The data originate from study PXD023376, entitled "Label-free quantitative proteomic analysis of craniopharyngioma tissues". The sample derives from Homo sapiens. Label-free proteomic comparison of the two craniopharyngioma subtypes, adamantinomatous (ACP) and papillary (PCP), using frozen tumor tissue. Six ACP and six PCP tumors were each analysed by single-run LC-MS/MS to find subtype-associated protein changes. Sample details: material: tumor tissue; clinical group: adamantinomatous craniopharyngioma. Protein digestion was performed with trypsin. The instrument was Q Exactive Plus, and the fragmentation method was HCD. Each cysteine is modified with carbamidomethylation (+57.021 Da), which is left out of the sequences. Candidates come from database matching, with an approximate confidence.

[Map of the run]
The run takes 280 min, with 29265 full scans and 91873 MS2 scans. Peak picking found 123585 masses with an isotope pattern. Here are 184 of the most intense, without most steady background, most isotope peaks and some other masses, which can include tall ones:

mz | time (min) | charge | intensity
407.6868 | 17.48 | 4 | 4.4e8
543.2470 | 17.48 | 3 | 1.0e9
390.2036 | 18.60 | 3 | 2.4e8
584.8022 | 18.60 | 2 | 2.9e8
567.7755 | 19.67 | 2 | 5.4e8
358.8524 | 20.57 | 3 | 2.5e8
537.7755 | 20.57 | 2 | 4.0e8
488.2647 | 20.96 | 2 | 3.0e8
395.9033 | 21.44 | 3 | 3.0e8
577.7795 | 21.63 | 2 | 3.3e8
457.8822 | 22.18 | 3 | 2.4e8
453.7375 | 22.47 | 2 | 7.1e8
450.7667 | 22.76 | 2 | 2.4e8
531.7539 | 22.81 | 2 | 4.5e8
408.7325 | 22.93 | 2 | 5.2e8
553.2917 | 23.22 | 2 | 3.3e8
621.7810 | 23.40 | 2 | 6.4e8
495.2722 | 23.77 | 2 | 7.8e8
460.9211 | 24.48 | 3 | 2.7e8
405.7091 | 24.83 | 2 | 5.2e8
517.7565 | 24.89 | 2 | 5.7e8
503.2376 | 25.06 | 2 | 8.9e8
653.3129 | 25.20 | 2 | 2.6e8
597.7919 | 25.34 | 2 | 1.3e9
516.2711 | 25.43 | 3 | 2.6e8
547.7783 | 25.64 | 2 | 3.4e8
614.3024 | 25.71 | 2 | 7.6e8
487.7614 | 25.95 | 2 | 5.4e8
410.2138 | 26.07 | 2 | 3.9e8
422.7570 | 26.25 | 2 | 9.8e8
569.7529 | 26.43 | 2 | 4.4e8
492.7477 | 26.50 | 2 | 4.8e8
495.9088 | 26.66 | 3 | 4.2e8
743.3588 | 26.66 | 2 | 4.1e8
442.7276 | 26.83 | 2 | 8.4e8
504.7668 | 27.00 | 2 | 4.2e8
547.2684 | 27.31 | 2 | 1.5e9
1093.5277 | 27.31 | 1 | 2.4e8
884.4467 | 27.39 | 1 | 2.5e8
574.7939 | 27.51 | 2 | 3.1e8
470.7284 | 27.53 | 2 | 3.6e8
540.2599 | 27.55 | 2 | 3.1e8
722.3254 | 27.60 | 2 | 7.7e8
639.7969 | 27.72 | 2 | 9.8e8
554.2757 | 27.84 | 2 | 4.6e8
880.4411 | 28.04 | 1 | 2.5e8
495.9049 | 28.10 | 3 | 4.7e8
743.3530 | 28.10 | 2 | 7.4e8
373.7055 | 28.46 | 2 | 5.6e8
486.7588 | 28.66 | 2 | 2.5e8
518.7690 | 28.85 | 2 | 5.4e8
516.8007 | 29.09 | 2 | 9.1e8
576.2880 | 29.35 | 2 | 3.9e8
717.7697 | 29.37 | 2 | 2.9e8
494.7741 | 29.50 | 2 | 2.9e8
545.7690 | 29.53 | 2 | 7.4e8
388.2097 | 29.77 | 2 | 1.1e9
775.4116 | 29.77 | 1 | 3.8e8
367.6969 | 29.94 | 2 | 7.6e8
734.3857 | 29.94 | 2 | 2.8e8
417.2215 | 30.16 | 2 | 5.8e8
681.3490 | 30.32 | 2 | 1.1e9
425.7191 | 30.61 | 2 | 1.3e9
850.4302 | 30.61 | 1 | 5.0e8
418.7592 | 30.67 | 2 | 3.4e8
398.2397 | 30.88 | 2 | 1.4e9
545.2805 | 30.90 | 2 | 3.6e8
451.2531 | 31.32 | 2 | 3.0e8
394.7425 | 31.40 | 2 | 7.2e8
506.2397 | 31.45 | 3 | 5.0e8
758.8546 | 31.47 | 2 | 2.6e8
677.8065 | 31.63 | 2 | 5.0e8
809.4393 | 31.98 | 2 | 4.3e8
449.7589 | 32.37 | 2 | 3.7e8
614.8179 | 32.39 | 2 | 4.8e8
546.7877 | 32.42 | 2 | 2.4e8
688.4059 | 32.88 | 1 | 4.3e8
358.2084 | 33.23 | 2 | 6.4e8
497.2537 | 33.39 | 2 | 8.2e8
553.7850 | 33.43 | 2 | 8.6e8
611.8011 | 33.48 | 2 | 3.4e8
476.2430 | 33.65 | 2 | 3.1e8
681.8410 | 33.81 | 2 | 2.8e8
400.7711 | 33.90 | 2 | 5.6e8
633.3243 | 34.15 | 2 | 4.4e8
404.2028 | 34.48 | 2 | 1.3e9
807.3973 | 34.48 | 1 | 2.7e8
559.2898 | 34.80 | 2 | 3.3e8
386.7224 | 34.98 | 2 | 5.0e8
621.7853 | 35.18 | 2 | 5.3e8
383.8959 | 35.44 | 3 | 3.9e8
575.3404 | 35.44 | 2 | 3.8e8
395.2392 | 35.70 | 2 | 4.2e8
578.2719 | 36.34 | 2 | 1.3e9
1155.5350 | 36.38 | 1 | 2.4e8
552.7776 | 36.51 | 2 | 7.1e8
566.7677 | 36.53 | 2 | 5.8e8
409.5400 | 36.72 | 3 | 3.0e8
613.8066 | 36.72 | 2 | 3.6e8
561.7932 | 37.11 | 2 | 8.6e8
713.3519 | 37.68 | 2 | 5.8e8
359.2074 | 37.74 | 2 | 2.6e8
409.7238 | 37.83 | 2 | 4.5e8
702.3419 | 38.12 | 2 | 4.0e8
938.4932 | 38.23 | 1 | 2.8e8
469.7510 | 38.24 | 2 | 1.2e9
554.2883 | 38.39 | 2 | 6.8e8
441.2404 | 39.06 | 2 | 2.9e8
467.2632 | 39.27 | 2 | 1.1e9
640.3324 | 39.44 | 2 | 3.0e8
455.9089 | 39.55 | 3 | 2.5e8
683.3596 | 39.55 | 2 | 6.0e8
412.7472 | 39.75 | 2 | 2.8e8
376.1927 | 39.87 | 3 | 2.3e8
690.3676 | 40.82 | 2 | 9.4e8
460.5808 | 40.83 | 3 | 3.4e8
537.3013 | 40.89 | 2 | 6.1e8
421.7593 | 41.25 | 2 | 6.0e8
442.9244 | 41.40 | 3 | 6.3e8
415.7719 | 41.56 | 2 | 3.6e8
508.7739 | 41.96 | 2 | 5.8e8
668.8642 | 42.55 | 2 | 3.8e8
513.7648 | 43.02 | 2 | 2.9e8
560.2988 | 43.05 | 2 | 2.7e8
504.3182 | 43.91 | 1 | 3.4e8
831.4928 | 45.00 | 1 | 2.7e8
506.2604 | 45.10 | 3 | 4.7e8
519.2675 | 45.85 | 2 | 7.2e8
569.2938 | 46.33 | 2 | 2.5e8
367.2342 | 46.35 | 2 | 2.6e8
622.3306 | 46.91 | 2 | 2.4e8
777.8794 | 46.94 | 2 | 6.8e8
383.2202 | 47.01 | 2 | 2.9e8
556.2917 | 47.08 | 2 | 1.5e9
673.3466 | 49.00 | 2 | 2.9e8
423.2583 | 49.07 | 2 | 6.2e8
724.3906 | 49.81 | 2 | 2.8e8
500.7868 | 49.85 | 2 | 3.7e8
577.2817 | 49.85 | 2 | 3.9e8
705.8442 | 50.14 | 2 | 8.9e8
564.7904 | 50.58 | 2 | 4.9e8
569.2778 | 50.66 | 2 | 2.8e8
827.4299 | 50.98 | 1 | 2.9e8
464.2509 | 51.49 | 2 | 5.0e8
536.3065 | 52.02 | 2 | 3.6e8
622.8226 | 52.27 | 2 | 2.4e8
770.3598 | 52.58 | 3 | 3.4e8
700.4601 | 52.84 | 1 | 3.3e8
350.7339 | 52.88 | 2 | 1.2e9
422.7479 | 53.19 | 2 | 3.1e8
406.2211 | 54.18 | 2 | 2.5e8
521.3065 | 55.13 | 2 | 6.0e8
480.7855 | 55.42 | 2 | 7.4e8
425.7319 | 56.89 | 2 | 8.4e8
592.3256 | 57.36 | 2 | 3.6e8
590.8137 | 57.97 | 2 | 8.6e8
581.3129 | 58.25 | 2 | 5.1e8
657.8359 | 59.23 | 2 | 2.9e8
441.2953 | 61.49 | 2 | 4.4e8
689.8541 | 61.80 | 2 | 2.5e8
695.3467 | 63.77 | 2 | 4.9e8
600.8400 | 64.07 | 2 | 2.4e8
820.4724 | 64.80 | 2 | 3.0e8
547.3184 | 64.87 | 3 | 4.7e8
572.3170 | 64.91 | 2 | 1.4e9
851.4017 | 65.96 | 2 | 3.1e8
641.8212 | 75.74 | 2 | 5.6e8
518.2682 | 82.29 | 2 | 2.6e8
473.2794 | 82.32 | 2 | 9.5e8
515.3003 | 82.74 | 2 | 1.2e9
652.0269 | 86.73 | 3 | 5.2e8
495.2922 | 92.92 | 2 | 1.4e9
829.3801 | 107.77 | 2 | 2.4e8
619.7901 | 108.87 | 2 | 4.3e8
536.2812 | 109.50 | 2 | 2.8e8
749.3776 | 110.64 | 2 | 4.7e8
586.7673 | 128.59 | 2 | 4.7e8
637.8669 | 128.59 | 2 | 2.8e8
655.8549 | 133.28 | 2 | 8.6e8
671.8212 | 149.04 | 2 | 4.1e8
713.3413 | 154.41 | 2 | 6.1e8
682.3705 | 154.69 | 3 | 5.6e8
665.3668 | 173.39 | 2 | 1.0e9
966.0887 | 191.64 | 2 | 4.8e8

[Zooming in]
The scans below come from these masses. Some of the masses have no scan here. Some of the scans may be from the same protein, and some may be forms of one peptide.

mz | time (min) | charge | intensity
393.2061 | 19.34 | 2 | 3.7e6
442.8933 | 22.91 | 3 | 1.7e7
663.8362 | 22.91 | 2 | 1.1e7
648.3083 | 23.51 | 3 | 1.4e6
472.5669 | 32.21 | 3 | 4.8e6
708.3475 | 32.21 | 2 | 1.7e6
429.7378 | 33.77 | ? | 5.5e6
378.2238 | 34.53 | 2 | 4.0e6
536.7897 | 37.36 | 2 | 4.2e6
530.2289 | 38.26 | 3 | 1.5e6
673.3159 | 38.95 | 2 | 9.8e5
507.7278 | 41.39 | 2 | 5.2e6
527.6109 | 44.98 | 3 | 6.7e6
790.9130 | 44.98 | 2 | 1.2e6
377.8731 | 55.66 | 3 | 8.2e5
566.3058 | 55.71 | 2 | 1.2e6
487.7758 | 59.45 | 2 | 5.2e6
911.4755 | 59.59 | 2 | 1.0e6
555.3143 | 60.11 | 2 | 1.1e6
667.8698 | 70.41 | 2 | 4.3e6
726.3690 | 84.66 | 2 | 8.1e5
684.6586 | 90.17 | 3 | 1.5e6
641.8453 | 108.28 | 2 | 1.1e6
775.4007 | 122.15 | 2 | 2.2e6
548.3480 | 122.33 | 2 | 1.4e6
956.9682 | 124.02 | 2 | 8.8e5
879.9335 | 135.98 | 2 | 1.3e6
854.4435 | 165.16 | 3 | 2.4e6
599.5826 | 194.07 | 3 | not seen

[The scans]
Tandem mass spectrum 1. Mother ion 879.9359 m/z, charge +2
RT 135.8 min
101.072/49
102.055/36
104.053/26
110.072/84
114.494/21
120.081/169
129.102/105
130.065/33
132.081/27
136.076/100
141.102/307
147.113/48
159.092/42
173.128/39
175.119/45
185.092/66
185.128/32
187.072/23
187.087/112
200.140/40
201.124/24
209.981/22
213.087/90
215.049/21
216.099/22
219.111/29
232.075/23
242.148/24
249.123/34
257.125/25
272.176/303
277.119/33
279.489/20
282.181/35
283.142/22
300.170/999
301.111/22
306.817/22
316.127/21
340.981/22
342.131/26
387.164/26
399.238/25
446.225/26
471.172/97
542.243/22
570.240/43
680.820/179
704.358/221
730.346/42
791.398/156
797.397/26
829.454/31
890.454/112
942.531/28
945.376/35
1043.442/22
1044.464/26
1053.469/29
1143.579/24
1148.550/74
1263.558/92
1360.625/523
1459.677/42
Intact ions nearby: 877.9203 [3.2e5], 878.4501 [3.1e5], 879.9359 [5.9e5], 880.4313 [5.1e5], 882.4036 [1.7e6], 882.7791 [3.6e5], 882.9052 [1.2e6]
Peak annotations:
y1	147.113
y6	704.358
y7	791.398
y8	890.454
y10	1148.550
y11	1263.558
y12	1360.625
y12²⁺	680.820
y13	1459.677
y13²⁺	730.346
b2	300.170
b3	399.238
y1-H2O	129.102
a2	272.176
internal SP	185.092
internal PD	213.087
internal PDE	342.131
internal PDEE	471.172
internal PDEEV	570.240
immonium E	102.055
immonium M	104.053
immonium W	159.092
Putative peptide: LWVPDEEVSPETMVK
Posterior probability: 99%
From: Sister chromatid cohesion protein PDS5 homolog B (PDS5B, Q9NTI5)

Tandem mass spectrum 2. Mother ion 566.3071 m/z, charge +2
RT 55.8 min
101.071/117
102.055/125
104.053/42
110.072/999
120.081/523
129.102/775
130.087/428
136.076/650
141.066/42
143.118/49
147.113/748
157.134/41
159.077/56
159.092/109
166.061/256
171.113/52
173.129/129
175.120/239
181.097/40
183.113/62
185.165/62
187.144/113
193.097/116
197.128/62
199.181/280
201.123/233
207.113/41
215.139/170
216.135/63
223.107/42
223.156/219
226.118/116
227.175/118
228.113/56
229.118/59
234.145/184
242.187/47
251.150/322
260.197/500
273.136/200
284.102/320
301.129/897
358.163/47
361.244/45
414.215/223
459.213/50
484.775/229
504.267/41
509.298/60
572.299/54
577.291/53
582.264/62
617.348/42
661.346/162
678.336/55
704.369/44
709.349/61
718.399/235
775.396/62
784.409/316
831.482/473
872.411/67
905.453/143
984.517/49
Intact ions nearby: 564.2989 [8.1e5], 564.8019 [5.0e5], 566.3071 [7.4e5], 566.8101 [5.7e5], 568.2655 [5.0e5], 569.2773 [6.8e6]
Peak annotations:
y1	147.113
y2	260.197
y4	504.267
y5	617.348
y6	718.399
y7	831.482
y8²⁺	484.775
b2	301.129
b3	414.215
b7	872.411
y1-H2O	129.102
y1-NH3	130.087
y2-H2O	242.187
a2	273.136
internal LT-CO	187.144
internal LT-H2O	197.128
internal DL-CO	201.123
internal LT	215.139
internal HL-CO	223.156
internal DL	229.118
internal HL	251.150
internal IED	358.163
immonium E	102.055
immonium H	110.072
immonium Y	136.076
Putative peptide: YHLTIEDLK
Posterior probability: 99%
From: Keratin, type I cytoskeletal 28 (KRT28, Q7Z3Y7) (or a close relative)

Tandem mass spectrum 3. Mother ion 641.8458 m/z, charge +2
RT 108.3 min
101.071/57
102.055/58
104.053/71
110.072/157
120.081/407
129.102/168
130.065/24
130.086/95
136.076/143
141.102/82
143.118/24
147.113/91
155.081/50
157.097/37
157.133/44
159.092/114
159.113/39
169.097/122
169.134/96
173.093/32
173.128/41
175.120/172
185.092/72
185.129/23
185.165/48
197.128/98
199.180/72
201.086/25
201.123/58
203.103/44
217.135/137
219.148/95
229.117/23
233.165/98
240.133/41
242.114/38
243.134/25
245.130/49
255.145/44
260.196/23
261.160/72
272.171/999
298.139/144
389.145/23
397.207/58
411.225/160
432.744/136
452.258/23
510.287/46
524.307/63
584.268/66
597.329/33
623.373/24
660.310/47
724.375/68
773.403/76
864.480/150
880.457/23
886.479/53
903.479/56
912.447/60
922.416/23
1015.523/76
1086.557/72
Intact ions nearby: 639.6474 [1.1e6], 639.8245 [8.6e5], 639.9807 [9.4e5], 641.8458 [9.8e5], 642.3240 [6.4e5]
Peak annotations:
y1	175.120
y2	272.171
y5	660.310
y6	773.403
y7	886.479
y8	1015.523
y9	1086.557
b2	197.128
b4	397.207
b5	510.287
b6	623.373
y2-NH3	255.145
a2	169.134
internal PAE	298.139
internal CLD	389.145
internal PAEL	411.225
internal PAELI	524.307
immonium E	102.055
Putative peptide: VPAELICLDPR
Posterior probability: 99%
From: WD repeat-containing protein 46 (WDR46, O15213)

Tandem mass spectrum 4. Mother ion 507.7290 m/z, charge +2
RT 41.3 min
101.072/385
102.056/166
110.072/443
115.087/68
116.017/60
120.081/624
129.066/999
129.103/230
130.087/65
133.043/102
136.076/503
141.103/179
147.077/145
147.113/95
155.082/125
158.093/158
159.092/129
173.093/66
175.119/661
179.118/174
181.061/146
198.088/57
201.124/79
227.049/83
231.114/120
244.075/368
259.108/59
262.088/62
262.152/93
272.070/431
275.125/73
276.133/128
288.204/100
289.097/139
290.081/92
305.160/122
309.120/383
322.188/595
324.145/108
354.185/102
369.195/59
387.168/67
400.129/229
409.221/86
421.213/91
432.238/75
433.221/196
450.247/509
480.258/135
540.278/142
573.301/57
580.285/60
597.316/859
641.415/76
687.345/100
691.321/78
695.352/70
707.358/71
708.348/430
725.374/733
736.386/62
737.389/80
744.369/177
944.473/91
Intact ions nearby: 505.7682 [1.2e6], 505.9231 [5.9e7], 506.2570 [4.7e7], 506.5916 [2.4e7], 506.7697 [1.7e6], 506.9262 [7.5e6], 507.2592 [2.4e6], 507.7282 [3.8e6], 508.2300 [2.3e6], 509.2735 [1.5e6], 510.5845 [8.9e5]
Peak annotations:
y1	175.119
y2	322.188
y3	450.247
y4	597.316
y5	725.374
b2	290.081
y1-NH3	158.093
y2-NH3	305.160
y3-H2O	432.238
y3-NH3	433.221
y4-NH3	580.285
y5-NH3	708.348
b2-H2O	272.070
b3-H2O	400.129
a1	102.056
a2	262.088
internal QF	276.133
internal CQ	289.097
immonium Q	101.072
immonium F	120.081
immonium C(cam)	133.043
Putative peptide: ECQFQFR
Posterior probability: 99%
From: Protein Wnt-6 (WNT6, Q9Y6F9) (or a close relative)

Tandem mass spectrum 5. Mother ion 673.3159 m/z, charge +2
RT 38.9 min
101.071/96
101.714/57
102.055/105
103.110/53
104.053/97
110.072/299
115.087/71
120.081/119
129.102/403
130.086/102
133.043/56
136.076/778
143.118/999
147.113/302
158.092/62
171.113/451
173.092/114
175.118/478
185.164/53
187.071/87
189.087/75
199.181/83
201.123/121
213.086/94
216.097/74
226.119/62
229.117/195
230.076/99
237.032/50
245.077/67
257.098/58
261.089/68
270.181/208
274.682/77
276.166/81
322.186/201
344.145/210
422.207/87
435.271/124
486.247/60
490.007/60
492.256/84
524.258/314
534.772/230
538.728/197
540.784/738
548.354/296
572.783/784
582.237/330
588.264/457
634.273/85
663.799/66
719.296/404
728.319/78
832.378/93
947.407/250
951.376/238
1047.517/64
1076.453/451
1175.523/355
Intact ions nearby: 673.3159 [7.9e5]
Peak annotations:
y1	147.113
y4	422.207
y5	582.237
y6	719.296
y7	832.378
y8	947.407
y9	1076.453
y9²⁺	538.728
y10	1175.523
y10²⁺	588.264
b2	171.113
b3	270.181
y1-H2O	129.102
y1-NH3	130.086
a2	143.118
internal VE-CO	201.123
internal VE	229.117
internal ED	245.077
internal VED	344.145
immonium E	102.055
immonium M	104.053
immonium H	110.072
immonium C(cam)	133.043
Putative peptide: GIVEDIHCGSMK
Posterior probability: 99%
From: SWI/SNF-related matrix-associated actin-dependent regulator of chromatin subfamily A member 2 (SMARCA2, P51531)

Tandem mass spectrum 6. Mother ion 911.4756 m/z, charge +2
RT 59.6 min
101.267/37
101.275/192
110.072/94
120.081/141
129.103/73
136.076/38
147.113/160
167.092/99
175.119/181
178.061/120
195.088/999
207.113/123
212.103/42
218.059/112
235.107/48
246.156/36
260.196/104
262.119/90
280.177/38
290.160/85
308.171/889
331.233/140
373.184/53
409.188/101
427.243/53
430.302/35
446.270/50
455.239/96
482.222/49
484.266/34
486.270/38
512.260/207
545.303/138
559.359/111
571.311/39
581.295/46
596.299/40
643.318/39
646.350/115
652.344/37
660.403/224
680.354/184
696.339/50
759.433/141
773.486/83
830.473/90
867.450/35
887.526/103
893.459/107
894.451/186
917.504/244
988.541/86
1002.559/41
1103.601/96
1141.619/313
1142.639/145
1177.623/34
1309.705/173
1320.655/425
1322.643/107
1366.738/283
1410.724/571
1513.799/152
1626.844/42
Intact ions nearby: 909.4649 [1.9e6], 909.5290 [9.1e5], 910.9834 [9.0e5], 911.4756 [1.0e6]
Peak annotations:
y1	147.113
y2	260.196
y3	331.233
y4	430.302
y11	1141.619
y11²⁺	571.311
y13	1309.705
y14	1366.738
y15	1513.799
b2	195.088
b3	308.171
b4	455.239
b5	512.260
b7	680.354
b14²⁺	696.339
y1-H2O	129.103
y13-H2O²⁺	646.350
b3-H2O	290.160
a2	167.092
a3	280.177
a4	427.243
a5	484.266
internal FGPA	373.184
immonium H	110.072
immonium F	120.081
Putative peptide: GHLFGPAPGEQTQAVAIK isolated at M+1
Posterior probability: 90%
From: Tyrosine-protein kinase transmembrane receptor ROR2 (ROR2, Q01974)

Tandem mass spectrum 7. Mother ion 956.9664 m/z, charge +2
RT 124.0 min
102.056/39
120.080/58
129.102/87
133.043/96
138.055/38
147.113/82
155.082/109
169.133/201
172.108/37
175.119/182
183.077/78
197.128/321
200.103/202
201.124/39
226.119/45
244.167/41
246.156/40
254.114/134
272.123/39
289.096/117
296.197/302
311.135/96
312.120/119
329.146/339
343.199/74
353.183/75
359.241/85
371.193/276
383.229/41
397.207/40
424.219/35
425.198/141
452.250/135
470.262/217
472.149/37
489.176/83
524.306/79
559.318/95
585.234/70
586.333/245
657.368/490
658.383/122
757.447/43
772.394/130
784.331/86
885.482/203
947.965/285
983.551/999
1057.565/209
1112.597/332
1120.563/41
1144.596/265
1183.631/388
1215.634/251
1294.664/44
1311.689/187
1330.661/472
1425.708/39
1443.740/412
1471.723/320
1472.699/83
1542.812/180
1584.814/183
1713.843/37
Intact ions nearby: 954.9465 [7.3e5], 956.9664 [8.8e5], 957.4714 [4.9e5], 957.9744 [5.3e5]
Peak annotations:
y1	175.119
y2	246.156
y3	359.241
y5	559.318
y6	658.383
y7	757.447
y9	983.551
y10	1112.597
y11	1183.631
y12	1311.689
y13	1471.723
y14	1584.814
y15	1713.843
b2	200.103
b3	329.146
y12-NH3	1294.664
b2-NH3	183.077
b3-H2O	311.135
b3-NH3	312.120
b4-H2O	424.219
b4-NH3	425.198
b5-NH3	585.234
b7-NH3	784.331
a2	172.108
precursor-H2O²⁺	947.965
internal CQ	289.096
internal CQAE	489.176
immonium E	102.056
immonium C(cam)	133.043
Putative peptide: QAELCQAEPEVVAELAR
Posterior probability: 90%
From: Protein Wnt-6 (WNT6, Q9Y6F9)

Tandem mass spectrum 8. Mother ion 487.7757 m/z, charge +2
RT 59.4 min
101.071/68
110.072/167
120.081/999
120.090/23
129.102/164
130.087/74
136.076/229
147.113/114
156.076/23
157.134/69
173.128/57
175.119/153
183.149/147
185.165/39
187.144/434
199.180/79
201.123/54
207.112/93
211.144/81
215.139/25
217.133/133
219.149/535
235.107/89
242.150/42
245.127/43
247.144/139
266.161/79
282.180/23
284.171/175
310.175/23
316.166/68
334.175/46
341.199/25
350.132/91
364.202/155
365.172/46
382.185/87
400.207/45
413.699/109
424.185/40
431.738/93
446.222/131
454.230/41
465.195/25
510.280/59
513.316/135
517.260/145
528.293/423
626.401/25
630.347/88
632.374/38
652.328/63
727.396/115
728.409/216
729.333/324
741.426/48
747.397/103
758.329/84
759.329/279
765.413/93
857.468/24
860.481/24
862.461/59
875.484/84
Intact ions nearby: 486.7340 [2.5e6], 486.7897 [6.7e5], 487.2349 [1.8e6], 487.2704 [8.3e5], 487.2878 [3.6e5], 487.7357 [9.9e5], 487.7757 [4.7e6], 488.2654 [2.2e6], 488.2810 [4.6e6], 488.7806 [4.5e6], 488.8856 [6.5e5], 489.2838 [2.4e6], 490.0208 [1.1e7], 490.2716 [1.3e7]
Peak annotations:
y1	147.113
y2	284.171
y4	528.293
y6	728.409
y7	875.484
b2	247.144
b3	334.175
y1-H2O	129.102
y1-NH3	130.087
y2-H2O	266.161
y4-H2O	510.280
y7-H2O	857.468
b3-H2O	316.166
a2	219.149
internal PFH	382.185
immonium H	110.072
immonium F	120.081
Putative peptide: VFSIPFHK
Posterior probability: 99%
From: Integrin alpha-2 (ITGA2, P17301)

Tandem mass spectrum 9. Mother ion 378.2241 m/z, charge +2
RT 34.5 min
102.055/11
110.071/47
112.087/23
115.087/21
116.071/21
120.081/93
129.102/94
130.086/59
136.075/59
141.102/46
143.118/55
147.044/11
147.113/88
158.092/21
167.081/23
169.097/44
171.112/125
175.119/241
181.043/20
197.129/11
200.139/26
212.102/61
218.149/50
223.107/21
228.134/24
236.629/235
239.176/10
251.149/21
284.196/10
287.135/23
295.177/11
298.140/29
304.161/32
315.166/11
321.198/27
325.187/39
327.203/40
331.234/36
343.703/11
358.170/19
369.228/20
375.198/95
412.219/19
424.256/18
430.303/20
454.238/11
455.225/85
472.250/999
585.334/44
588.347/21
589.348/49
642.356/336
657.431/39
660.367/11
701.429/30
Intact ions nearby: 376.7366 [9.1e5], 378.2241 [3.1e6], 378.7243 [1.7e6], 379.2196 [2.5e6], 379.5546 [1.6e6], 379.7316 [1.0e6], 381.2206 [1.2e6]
Peak annotations:
y1	175.119
y2	304.161
y3	375.198
y4	472.250
y4²⁺	236.629
y5	585.334
y6	642.356
b2	171.112
b3	284.196
y1-NH3	158.092
y2-NH3	287.135
y3-NH3	358.170
y4-H2O	454.238
y4-NH3	455.225
a2	143.118
internal PA-CO	141.102
internal PA	169.097
internal PAE	298.140
immonium E	102.055
immonium R-NH3	112.087
Putative peptide: IGIPAER
Posterior probability: 99%
From: Tyrosine-protein kinase transmembrane receptor ROR2 (ROR2, Q01974)

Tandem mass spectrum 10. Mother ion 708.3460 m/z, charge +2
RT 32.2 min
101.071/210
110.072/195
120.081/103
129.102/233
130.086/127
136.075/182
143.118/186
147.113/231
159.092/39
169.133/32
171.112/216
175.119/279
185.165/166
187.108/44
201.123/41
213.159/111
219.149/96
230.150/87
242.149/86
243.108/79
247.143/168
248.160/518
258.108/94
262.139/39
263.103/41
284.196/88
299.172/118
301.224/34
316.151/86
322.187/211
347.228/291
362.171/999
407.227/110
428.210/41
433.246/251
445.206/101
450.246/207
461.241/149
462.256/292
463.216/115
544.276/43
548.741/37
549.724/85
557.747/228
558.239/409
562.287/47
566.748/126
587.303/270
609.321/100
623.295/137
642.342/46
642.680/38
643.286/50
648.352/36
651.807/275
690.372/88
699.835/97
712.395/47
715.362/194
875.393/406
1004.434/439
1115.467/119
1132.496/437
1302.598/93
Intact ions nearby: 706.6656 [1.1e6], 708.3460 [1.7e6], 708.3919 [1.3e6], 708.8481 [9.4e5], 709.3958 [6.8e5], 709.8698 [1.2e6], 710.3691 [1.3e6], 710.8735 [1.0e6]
Peak annotations:
y1	175.119
y2	322.187
y3	450.246
y4	587.303
y5	715.362
y6	875.393
y7	1004.434
y8	1132.496
y8²⁺	566.748
y9²⁺	623.295
y10	1302.598
y10²⁺	651.807
b2	171.112
b3	284.196
y8-NH3	1115.467
y8-H2O²⁺	557.747
y8-NH3²⁺	558.239
y10-NH3²⁺	643.286
a2	143.118
precursor-NH3²⁺	699.835
internal IQ	242.149
internal QE	258.108
internal GIQ	299.172
internal GIQE	428.210
immonium Q	101.071
immonium H	110.072
immonium F	120.081
Putative peptide: IGIQECQHQFR
Posterior probability: 85%
Also possible: LGIQECQHQFR - 15%
From: Protein Wnt-3a (WNT3A, P56704) (or a close relative)

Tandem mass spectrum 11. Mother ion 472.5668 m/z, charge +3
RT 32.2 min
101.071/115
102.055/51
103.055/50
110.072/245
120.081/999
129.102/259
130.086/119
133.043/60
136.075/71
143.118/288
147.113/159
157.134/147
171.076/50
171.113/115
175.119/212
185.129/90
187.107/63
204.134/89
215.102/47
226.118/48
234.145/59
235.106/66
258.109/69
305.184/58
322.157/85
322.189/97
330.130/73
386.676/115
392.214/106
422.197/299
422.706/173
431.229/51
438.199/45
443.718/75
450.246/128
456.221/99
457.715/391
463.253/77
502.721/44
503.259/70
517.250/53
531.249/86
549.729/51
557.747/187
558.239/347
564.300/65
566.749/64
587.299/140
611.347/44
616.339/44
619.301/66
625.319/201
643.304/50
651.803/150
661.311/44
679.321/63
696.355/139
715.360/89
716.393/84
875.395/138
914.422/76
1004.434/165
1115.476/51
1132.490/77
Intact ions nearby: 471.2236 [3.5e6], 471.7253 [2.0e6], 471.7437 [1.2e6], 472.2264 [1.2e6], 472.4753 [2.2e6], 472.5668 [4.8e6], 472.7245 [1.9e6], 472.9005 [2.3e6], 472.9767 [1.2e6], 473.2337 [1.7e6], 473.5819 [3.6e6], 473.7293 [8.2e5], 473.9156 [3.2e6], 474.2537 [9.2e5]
The same neutral mass as scan 10, at another charge and at about the same time. Shared peaks include that scan's y3, y4, y5, y6, y7, y8, y8²⁺ and y10²⁺.
Peak annotations:
y1	175.119
y2	322.189
y3	450.246
y4	587.299
y5	715.360
y6	875.395
y6²⁺	438.199
y7	1004.434
y7²⁺	502.721
y8	1132.490
y8²⁺	566.749
y10²⁺	651.803
b2	171.113
y8-NH3	1115.476
y8-H2O²⁺	557.747
y8-NH3²⁺	558.239
a2	143.118
internal QE	258.109
immonium Q	101.071
immonium E	102.055
immonium H	110.072
immonium F	120.081
immonium C(cam)	133.043
Putative peptide: IGIQECQHQFR
Posterior probability: 85%
Also possible: LGIQECQHQFR - 15%
From: Protein Wnt-3a (WNT3A, P56704) (or a close relative)
Further peaks fit a co-eluting peptide: HRHPDEAAFFDTASTGK (4+, m/z 472.48): y1 147.113, y2 204.134, y3 305.184, y4 392.214, b3 431.229, y5 463.253, y6 564.300, b5 643.304, y7 679.321, b8 914.422

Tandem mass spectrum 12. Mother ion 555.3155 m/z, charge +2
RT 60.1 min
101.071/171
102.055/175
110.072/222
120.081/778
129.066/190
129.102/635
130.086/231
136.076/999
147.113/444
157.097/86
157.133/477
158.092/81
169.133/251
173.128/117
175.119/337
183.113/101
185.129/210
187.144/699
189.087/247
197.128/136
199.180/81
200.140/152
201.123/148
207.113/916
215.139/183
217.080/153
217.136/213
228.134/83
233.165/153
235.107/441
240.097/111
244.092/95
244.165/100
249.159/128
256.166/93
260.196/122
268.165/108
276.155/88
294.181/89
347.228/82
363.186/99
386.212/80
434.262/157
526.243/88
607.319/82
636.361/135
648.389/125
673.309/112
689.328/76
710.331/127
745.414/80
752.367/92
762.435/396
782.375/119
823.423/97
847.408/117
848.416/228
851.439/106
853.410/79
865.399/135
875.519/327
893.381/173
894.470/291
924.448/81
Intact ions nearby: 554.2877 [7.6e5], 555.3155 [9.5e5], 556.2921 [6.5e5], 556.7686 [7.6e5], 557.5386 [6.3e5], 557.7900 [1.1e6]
Peak annotations:
y1	147.113
y2	260.196
y3	347.228
y4	434.262
y6	648.389
y7	762.435
y8	875.519
b2	235.107
y1-H2O	129.102
y1-NH3	130.086
y7-NH3	745.414
a2	207.113
immonium Y	136.076
Putative peptide: AYINTISSLK
Posterior probability: 99%
From: A-kinase anchor protein 9 (AKAP9, Q99996)

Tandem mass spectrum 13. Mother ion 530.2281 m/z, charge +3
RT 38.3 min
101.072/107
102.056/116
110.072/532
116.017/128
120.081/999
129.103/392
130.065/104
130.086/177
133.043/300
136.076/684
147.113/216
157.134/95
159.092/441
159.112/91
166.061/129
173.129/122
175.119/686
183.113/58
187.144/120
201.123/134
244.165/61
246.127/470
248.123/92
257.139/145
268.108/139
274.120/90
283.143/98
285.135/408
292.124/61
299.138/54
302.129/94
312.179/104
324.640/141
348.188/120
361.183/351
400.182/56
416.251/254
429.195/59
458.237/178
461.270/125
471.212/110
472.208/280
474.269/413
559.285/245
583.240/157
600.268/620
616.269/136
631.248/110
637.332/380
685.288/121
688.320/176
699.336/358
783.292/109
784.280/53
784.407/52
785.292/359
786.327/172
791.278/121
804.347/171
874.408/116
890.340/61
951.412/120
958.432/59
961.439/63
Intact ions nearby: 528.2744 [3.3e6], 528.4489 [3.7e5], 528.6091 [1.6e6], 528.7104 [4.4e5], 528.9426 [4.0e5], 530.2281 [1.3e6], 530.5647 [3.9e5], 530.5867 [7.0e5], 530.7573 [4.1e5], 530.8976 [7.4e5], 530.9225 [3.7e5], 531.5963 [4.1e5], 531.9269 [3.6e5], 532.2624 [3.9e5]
Peak annotations:
y1	175.119
y2	312.179
y3	472.208
y4	600.268
y5	699.336
y7	958.432
b2	285.135
b3	471.212
b4	631.248
b5	791.278
b6	890.340
y4-NH3	583.240
y4-NH3²⁺	292.124
a2	257.139
immonium Q	101.072
immonium H	110.072
immonium F	120.081
immonium C(cam)	133.043
immonium W	159.092
Putative peptide: FHWCCVVQCHR
Posterior probability: 99%
From: Protein Wnt-6 (WNT6, Q9Y6F9)
Further peaks fit a co-eluting peptide: VSWETPEGR (2+, m/z 530.76): y3 361.183, y4 458.237, y5 559.285, y7 874.408, y8 961.439

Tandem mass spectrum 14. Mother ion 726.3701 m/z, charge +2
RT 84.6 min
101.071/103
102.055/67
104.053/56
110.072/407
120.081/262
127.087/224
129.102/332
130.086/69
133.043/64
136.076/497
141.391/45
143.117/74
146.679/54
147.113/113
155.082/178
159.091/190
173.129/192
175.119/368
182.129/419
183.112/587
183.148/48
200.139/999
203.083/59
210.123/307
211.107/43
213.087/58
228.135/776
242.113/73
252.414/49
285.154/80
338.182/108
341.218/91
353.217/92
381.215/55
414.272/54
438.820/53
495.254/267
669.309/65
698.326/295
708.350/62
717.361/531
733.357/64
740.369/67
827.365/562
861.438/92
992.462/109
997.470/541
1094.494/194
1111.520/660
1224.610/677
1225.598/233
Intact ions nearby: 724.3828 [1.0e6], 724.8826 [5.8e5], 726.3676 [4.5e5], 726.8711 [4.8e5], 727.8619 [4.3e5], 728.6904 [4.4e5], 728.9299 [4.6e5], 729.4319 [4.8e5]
Peak annotations:
y1	175.119
y2	338.182
y5	698.326
y6	827.365
y8	997.470
y9	1111.520
y10	1224.610
b2	228.135
b3	341.218
y9-NH3	1094.494
b2-H2O	210.123
b2-NH3	211.107
b5-NH3	495.254
a1	101.071
a2	200.139
precursor-H2O²⁺	717.361
internal ING	285.154
immonium E	102.055
immonium C(cam)	133.043
immonium Y	136.076
Putative peptide: QVINGIESCLYR
Posterior probability: 99%
From: Endonuclease domain-containing 1 protein (ENDOD1, O94919)

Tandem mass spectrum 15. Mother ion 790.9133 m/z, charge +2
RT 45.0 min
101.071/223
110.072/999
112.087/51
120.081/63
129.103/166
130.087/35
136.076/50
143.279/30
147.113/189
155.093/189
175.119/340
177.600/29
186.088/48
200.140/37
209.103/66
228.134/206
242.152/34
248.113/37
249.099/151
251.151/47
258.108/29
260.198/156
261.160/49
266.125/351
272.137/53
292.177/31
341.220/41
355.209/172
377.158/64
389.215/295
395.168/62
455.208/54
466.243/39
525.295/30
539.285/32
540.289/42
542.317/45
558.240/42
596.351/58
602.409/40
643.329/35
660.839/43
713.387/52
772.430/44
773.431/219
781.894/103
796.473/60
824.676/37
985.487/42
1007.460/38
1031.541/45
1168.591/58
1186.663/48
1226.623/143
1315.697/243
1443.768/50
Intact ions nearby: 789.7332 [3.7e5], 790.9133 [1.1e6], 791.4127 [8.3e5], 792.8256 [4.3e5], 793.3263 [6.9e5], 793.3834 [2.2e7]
Peak annotations:
y1	147.113
y3	355.209
y5	596.351
y7	796.473
y10	1186.663
y11	1315.697
y12	1443.768
b2	266.125
b3	395.168
b4	558.240
b8	985.487
b10	1226.623
y1-H2O	129.103
y1-NH3	130.087
y2-H2O	200.140
y4-NH3	466.243
y12-H2O²⁺	713.387
b2-H2O	248.113
b2-NH3	249.099
b3-H2O	377.158
internal HA	209.103
internal LN	228.134
internal LQ	242.152
internal QE	258.108
immonium Q	101.071
immonium H	110.072
immonium Y	136.076
Putative peptide: HQEYLNSILQHAK
Posterior probability: 99%
From: SWI/SNF-related matrix-associated actin-dependent regulator of chromatin subfamily A member 2 (SMARCA2, P51531) (or a close relative)

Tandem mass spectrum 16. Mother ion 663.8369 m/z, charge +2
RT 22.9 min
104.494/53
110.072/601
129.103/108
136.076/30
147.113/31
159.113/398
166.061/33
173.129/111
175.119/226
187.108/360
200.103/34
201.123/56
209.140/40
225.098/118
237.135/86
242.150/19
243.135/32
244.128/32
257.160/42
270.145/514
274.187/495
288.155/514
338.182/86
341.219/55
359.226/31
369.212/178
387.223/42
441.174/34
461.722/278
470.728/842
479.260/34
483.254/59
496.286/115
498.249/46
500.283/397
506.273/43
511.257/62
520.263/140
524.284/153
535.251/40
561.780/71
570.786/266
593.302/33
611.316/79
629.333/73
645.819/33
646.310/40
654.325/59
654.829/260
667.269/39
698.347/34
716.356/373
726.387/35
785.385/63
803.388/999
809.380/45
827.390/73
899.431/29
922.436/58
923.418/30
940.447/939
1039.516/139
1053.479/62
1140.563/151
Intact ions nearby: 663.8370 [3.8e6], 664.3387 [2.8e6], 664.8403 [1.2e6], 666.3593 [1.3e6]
Peak annotations:
y1	175.119
y2	274.187
y4	500.283
y6	716.356
y7	803.388
y8	940.447
y8²⁺	470.728
y9	1039.516
y9²⁺	520.263
y10	1140.563
y10²⁺	570.786
b2	187.108
b3	288.155
b4	387.223
b5	524.284
b6	611.316
b7	698.347
b8	827.390
b10	1053.479
y2-NH3	257.160
y4-NH3	483.254
y7-H2O	785.385
y8-H2O	922.436
y8-NH3	923.418
y8-H2O²⁺	461.722
y9-H2O²⁺	511.257
y10-H2O²⁺	561.780
b3-H2O	270.145
b4-H2O	369.212
b5-H2O	506.273
b6-H2O	593.302
b8-H2O	809.380
a2	159.113
a4	359.226
a5	496.286
precursor-H2O²⁺	654.829
internal VT-CO	173.129
internal VT	201.123
internal VH-CO	209.140
internal HS	225.098
internal VH	237.135
internal TVH	338.182
internal HSSE	441.174
immonium H	110.072
Putative peptide: SVTVHSSEPEVR
Posterior probability: 99%
From: Junctional adhesion molecule A (F11R, Q9Y624)

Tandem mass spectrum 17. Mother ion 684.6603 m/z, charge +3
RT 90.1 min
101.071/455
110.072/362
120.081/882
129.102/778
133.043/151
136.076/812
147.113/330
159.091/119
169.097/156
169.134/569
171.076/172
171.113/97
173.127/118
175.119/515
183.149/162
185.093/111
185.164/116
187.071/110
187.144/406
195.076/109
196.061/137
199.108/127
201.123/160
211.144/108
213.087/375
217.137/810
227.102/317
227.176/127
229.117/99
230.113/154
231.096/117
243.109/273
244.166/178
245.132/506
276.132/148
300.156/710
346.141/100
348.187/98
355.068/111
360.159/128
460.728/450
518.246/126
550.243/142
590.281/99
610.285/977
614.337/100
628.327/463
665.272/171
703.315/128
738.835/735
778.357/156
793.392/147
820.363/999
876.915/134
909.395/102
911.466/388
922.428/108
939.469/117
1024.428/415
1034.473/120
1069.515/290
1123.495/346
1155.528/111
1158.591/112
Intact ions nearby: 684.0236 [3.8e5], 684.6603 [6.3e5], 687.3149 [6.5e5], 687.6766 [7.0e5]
Peak annotations:
y1	175.119
y7²⁺	460.728
y8²⁺	518.246
y10²⁺	610.285
y12²⁺	703.315
y13²⁺	738.835
y14²⁺	820.363
y15²⁺	876.915
b2	187.071
b3	300.156
immonium F	120.081
immonium C(cam)	133.043
immonium Y	136.076
Putative peptide: ADLLYAADSPDFCAPNRR
Posterior probability: 99%
From: Protein Wnt-6 (WNT6, Q9Y6F9)

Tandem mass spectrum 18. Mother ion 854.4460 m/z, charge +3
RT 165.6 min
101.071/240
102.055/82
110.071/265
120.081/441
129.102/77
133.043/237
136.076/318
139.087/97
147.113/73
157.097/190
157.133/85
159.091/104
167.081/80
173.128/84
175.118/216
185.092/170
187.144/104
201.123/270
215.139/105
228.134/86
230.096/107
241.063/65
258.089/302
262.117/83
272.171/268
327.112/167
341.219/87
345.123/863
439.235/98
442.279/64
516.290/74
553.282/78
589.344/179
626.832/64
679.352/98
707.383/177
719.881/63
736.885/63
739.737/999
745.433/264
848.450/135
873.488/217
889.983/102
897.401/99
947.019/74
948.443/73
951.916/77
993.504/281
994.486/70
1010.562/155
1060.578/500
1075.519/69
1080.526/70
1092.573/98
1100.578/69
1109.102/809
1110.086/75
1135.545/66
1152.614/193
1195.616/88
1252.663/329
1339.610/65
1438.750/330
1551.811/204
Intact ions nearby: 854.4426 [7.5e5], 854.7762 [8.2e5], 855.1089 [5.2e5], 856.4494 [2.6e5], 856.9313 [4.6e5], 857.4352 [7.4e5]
Peak annotations:
y1	175.118
y2	272.171
y4	442.279
y5	589.344
y7	745.433
y8	873.488
y9	1010.562
y11	1195.616
y12	1252.663
y12²⁺	626.832
y14	1438.750
y14²⁺	719.881
y15	1551.811
y17²⁺	889.983
y20²⁺	1060.578
y21²⁺	1109.102
y21³⁺	739.737
y22²⁺	1152.614
b2	258.089
b3	345.123
b8	897.401
y21-NH3²⁺	1100.578
b3-H2O	327.112
b21-NH3²⁺	1080.526
a1	133.043
a2	230.096
precursor-H2O³⁺	848.450
internal VG-CO	129.102
internal VG	157.097
internal PS-H2O	167.081
internal IS-CO	173.128
internal PS	185.092
internal IS	201.123
internal IN	228.134
internal INL	341.219
internal PPMI	439.235
internal PPMIN	553.282
immonium Q	101.071
immonium H	110.071
immonium F	120.081
Putative peptide: CPSPPMINLISVGGQHQGVFGLPR
Posterior probability: 99%
From: Palmitoyl-protein thioesterase 1 (PPT1, P50897)

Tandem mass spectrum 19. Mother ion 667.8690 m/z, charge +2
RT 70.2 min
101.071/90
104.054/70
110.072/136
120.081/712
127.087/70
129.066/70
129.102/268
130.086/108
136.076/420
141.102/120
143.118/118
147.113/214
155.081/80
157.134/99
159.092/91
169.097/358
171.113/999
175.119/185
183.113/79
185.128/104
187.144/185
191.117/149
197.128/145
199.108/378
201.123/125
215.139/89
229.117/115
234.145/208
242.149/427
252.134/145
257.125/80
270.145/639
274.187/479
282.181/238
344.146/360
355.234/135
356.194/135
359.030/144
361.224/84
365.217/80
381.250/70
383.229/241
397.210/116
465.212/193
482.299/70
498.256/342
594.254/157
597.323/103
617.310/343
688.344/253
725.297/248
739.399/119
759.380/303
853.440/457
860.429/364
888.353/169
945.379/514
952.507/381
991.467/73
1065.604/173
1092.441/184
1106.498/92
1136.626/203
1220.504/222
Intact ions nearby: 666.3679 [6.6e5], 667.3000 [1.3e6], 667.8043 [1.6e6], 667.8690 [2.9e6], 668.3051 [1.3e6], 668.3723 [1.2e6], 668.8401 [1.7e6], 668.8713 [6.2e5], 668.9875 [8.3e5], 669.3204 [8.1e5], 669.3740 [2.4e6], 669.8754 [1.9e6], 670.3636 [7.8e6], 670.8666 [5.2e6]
Peak annotations:
y1	147.113
y2	234.145
y3	397.210
y4	498.256
y5	597.323
y7	739.399
y8	853.440
y9	952.507
y11	1136.626
b2	199.108
b3	270.145
b4	383.229
b5	482.299
y1-H2O	129.102
y1-NH3	130.086
b3-H2O	252.134
b4-H2O	365.217
a2	171.113
a3	242.149
a4	355.234
internal PA-CO	141.102
internal AL-CO	157.134
internal PA	169.097
internal VT-H2O	183.113
internal AL	185.128
internal VT	201.123
internal NAA	257.125
internal PAL	282.181
internal VNAA	356.194
internal PALV	381.250
immonium Y	136.076
Putative peptide: TPALVNAAVTYSK
Posterior probability: 99%
From: ATP synthase F(0) complex subunit g, mitochondrial (ATP5MG, O75964)

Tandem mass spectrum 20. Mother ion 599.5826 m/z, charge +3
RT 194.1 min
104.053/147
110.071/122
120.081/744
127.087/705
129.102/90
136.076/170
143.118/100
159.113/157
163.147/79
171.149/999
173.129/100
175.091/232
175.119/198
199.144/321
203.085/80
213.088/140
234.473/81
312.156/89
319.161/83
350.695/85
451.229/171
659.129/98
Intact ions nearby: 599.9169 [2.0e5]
Peak annotations:
b2²⁺	129.102
Putative peptide: KKDEDEDDNDDGCLK isolated at M+1
Posterior probability: 30%
From: Chromodomain-helicase-DNA-binding protein 5 (CHD5, Q8TDI0), if the peptide is right

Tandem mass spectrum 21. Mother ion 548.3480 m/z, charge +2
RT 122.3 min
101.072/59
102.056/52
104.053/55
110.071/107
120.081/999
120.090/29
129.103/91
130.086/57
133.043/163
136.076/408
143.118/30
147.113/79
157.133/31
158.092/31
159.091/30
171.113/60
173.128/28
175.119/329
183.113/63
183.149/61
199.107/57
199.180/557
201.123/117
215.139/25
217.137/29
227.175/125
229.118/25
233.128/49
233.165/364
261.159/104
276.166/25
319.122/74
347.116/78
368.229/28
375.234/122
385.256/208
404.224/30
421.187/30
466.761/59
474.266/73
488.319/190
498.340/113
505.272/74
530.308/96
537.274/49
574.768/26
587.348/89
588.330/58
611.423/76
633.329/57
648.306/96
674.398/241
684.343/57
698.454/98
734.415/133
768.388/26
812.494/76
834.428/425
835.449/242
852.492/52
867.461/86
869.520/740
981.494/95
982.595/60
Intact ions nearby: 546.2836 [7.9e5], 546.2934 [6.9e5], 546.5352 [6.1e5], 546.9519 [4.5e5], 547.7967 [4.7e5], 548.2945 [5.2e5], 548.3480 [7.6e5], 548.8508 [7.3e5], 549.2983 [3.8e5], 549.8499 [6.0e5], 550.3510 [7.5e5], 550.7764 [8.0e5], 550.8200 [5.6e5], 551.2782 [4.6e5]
Peak annotations:
y1	175.119
y3	385.256
y4	498.340
y5	611.423
y6	698.454
y7	812.494
y8	869.520
y9	982.595
b2	227.175
y1-NH3	158.092
y3-NH3	368.229
y8-NH3	852.492
a2	199.180
Putative peptide: LLGNSLLPIR
Posterior probability: 99%
From: Tyrosine-protein kinase transmembrane receptor ROR2 (ROR2, Q01974)

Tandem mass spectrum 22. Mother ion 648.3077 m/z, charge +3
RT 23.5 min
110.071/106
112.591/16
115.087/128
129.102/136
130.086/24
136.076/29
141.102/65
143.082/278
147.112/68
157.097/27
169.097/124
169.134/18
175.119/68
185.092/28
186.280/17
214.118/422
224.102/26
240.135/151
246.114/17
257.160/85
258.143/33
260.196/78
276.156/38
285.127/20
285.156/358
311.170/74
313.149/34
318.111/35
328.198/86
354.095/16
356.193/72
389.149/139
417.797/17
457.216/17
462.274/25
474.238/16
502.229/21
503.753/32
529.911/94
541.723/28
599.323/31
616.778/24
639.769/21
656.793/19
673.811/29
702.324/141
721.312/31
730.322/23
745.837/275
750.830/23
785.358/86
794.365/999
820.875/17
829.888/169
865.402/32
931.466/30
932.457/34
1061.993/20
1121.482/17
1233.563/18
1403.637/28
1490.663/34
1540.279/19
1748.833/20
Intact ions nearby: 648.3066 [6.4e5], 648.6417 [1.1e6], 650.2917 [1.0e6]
Peak annotations:
y1	147.112
y2	276.156
y7	932.457
y13²⁺	673.811
y14	1403.637
y14²⁺	702.324
y15	1490.663
y15²⁺	745.837
y16²⁺	794.365
y17²⁺	829.888
y18²⁺	865.402
b2	143.082
b3	214.118
b4	285.156
b5	356.193
y1-H2O	129.102
y1-NH3	130.086
y2-H2O	258.143
y16-H2O²⁺	785.358
y17-H2O²⁺	820.875
a2	115.087
a4	257.160
a5	328.198
internal AP-CO	141.102
internal PS-CO	157.097
internal AP	169.097
internal PS	185.092
internal AAP	240.135
internal AAAP	311.170
internal APSG	313.149
Putative peptide: AAAAAPSGGGGGGEEERLEEK
Posterior probability: 99%
From: Isoform B of Methyl-CpG-binding protein 2 (MECP2, P51608-2)

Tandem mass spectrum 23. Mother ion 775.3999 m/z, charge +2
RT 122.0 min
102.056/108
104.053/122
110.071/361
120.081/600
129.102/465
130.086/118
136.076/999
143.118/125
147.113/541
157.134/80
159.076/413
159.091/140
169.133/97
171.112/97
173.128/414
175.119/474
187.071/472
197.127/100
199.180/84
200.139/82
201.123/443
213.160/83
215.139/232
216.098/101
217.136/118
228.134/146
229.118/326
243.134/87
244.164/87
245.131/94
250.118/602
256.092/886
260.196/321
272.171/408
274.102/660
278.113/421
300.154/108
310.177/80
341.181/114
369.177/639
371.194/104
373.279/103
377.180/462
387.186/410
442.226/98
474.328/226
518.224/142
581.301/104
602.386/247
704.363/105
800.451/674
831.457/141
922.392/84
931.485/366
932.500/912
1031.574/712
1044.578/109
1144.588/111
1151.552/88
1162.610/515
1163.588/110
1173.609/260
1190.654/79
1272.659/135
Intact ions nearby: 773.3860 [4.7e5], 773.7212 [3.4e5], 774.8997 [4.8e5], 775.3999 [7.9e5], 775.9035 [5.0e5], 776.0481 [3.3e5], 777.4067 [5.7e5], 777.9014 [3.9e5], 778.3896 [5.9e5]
Peak annotations:
y1	147.113
y2	260.196
y8	800.451
y9	931.485
y10	1044.578
y11	1173.609
b2	278.113
b3	377.180
y1-H2O	129.102
y1-NH3	130.086
a2	250.118
internal VAE	300.154
internal AEGI	371.194
immonium E	102.056
immonium M	104.053
immonium Y	136.076
Putative peptide: NYVEIMPSVAEGIK
Posterior probability: 98%
From: Protein Wnt-3a (WNT3A, P56704)
Further peaks fit a co-eluting peptide: DASLMVTNDGATILK (2+, m/z 774.90): b2 187.071, b3 274.102, y3 373.279, b4 387.186, y4 474.328, b5 518.224, y6 602.386, y8 831.457, y9 932.500, y10 1031.574, y11 1162.610

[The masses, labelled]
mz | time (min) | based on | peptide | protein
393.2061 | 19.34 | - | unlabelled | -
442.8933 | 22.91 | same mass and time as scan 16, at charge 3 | SVTVHSSEPEVR | F11R
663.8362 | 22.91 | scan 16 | SVTVHSSEPEVR | F11R
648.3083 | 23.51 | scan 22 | AAAAAPSGGGGGGEEERLEEK | MECP2
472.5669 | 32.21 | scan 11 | IGIQECQHQFR | WNT3A (or a close relative)
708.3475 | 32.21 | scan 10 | IGIQECQHQFR | WNT3A (or a close relative)
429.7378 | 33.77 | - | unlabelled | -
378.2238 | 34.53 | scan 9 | IGIPAER | ROR2
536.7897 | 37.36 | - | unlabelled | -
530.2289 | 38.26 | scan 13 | FHWCCVVQCHR | WNT6
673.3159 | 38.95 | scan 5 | GIVEDIHCGSMK | SMARCA2
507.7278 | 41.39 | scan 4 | ECQFQFR | WNT6 (or a close relative)
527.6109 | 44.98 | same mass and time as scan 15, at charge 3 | HQEYLNSILQHAK | SMARCA2 (or a close relative)
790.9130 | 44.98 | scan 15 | HQEYLNSILQHAK | SMARCA2 (or a close relative)
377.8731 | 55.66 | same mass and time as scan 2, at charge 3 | YHLTIEDLK | KRT28 (or a close relative)
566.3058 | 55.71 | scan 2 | YHLTIEDLK | KRT28 (or a close relative)
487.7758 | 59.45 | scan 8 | VFSIPFHK | ITGA2
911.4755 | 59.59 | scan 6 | GHLFGPAPGEQTQAVAIK isolated at M+1 | ROR2
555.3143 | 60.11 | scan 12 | AYINTISSLK | AKAP9
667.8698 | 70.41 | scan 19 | TPALVNAAVTYSK | ATP5MG
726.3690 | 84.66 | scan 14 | QVINGIESCLYR | ENDOD1
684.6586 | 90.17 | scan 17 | ADLLYAADSPDFCAPNRR | WNT6
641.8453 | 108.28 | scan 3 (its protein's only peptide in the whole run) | VPAELICLDPR | WDR46 (rests on one peptide)
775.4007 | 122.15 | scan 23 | NYVEIMPSVAEGIK | WNT3A
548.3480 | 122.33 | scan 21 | LLGNSLLPIR | ROR2
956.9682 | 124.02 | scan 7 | QAELCQAEPEVVAELAR | WNT6
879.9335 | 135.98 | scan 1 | LWVPDEEVSPETMVK | PDS5B
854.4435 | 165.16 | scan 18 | CPSPPMINLISVGGQHQGVFGLPR | PPT1
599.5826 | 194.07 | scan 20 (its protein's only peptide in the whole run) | KKDEDEDDNDDGCLK isolated at M+1 (only a guess) | CHD5, if the peptide is right (rests on one peptide)

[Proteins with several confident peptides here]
- Scans 4, 7, 13 and 17: 4 peptides of Protein Wnt-6 (WNT6, Q9Y6F9). These scans cover residues 51-67, 75-81, 282-299 and 344-354 of its 365 residues. 1 of the peptides could also come from a close relative.
- Scans 5 and 15: 2 peptides of SWI/SNF-related matrix-associated actin-dependent regulator of chromatin subfamily A member 2 (SMARCA2, P51531). These scans cover residues 84-95 and 448-460 of its 1590 residues. 1 of the peptides could also come from a close relative.
- Scans 6, 9 and 21: 3 peptides of Tyrosine-protein kinase transmembrane receptor ROR2 (ROR2, Q01974). These scans cover residues 303-309, 490-507 and 648-657 of its 943 residues.
- Scans 10, 11 and 23: 2 peptides of Protein Wnt-3a (WNT3A, P56704). These scans cover residues 58-82 of its 352 residues. 1 of the peptides could also come from a close relative.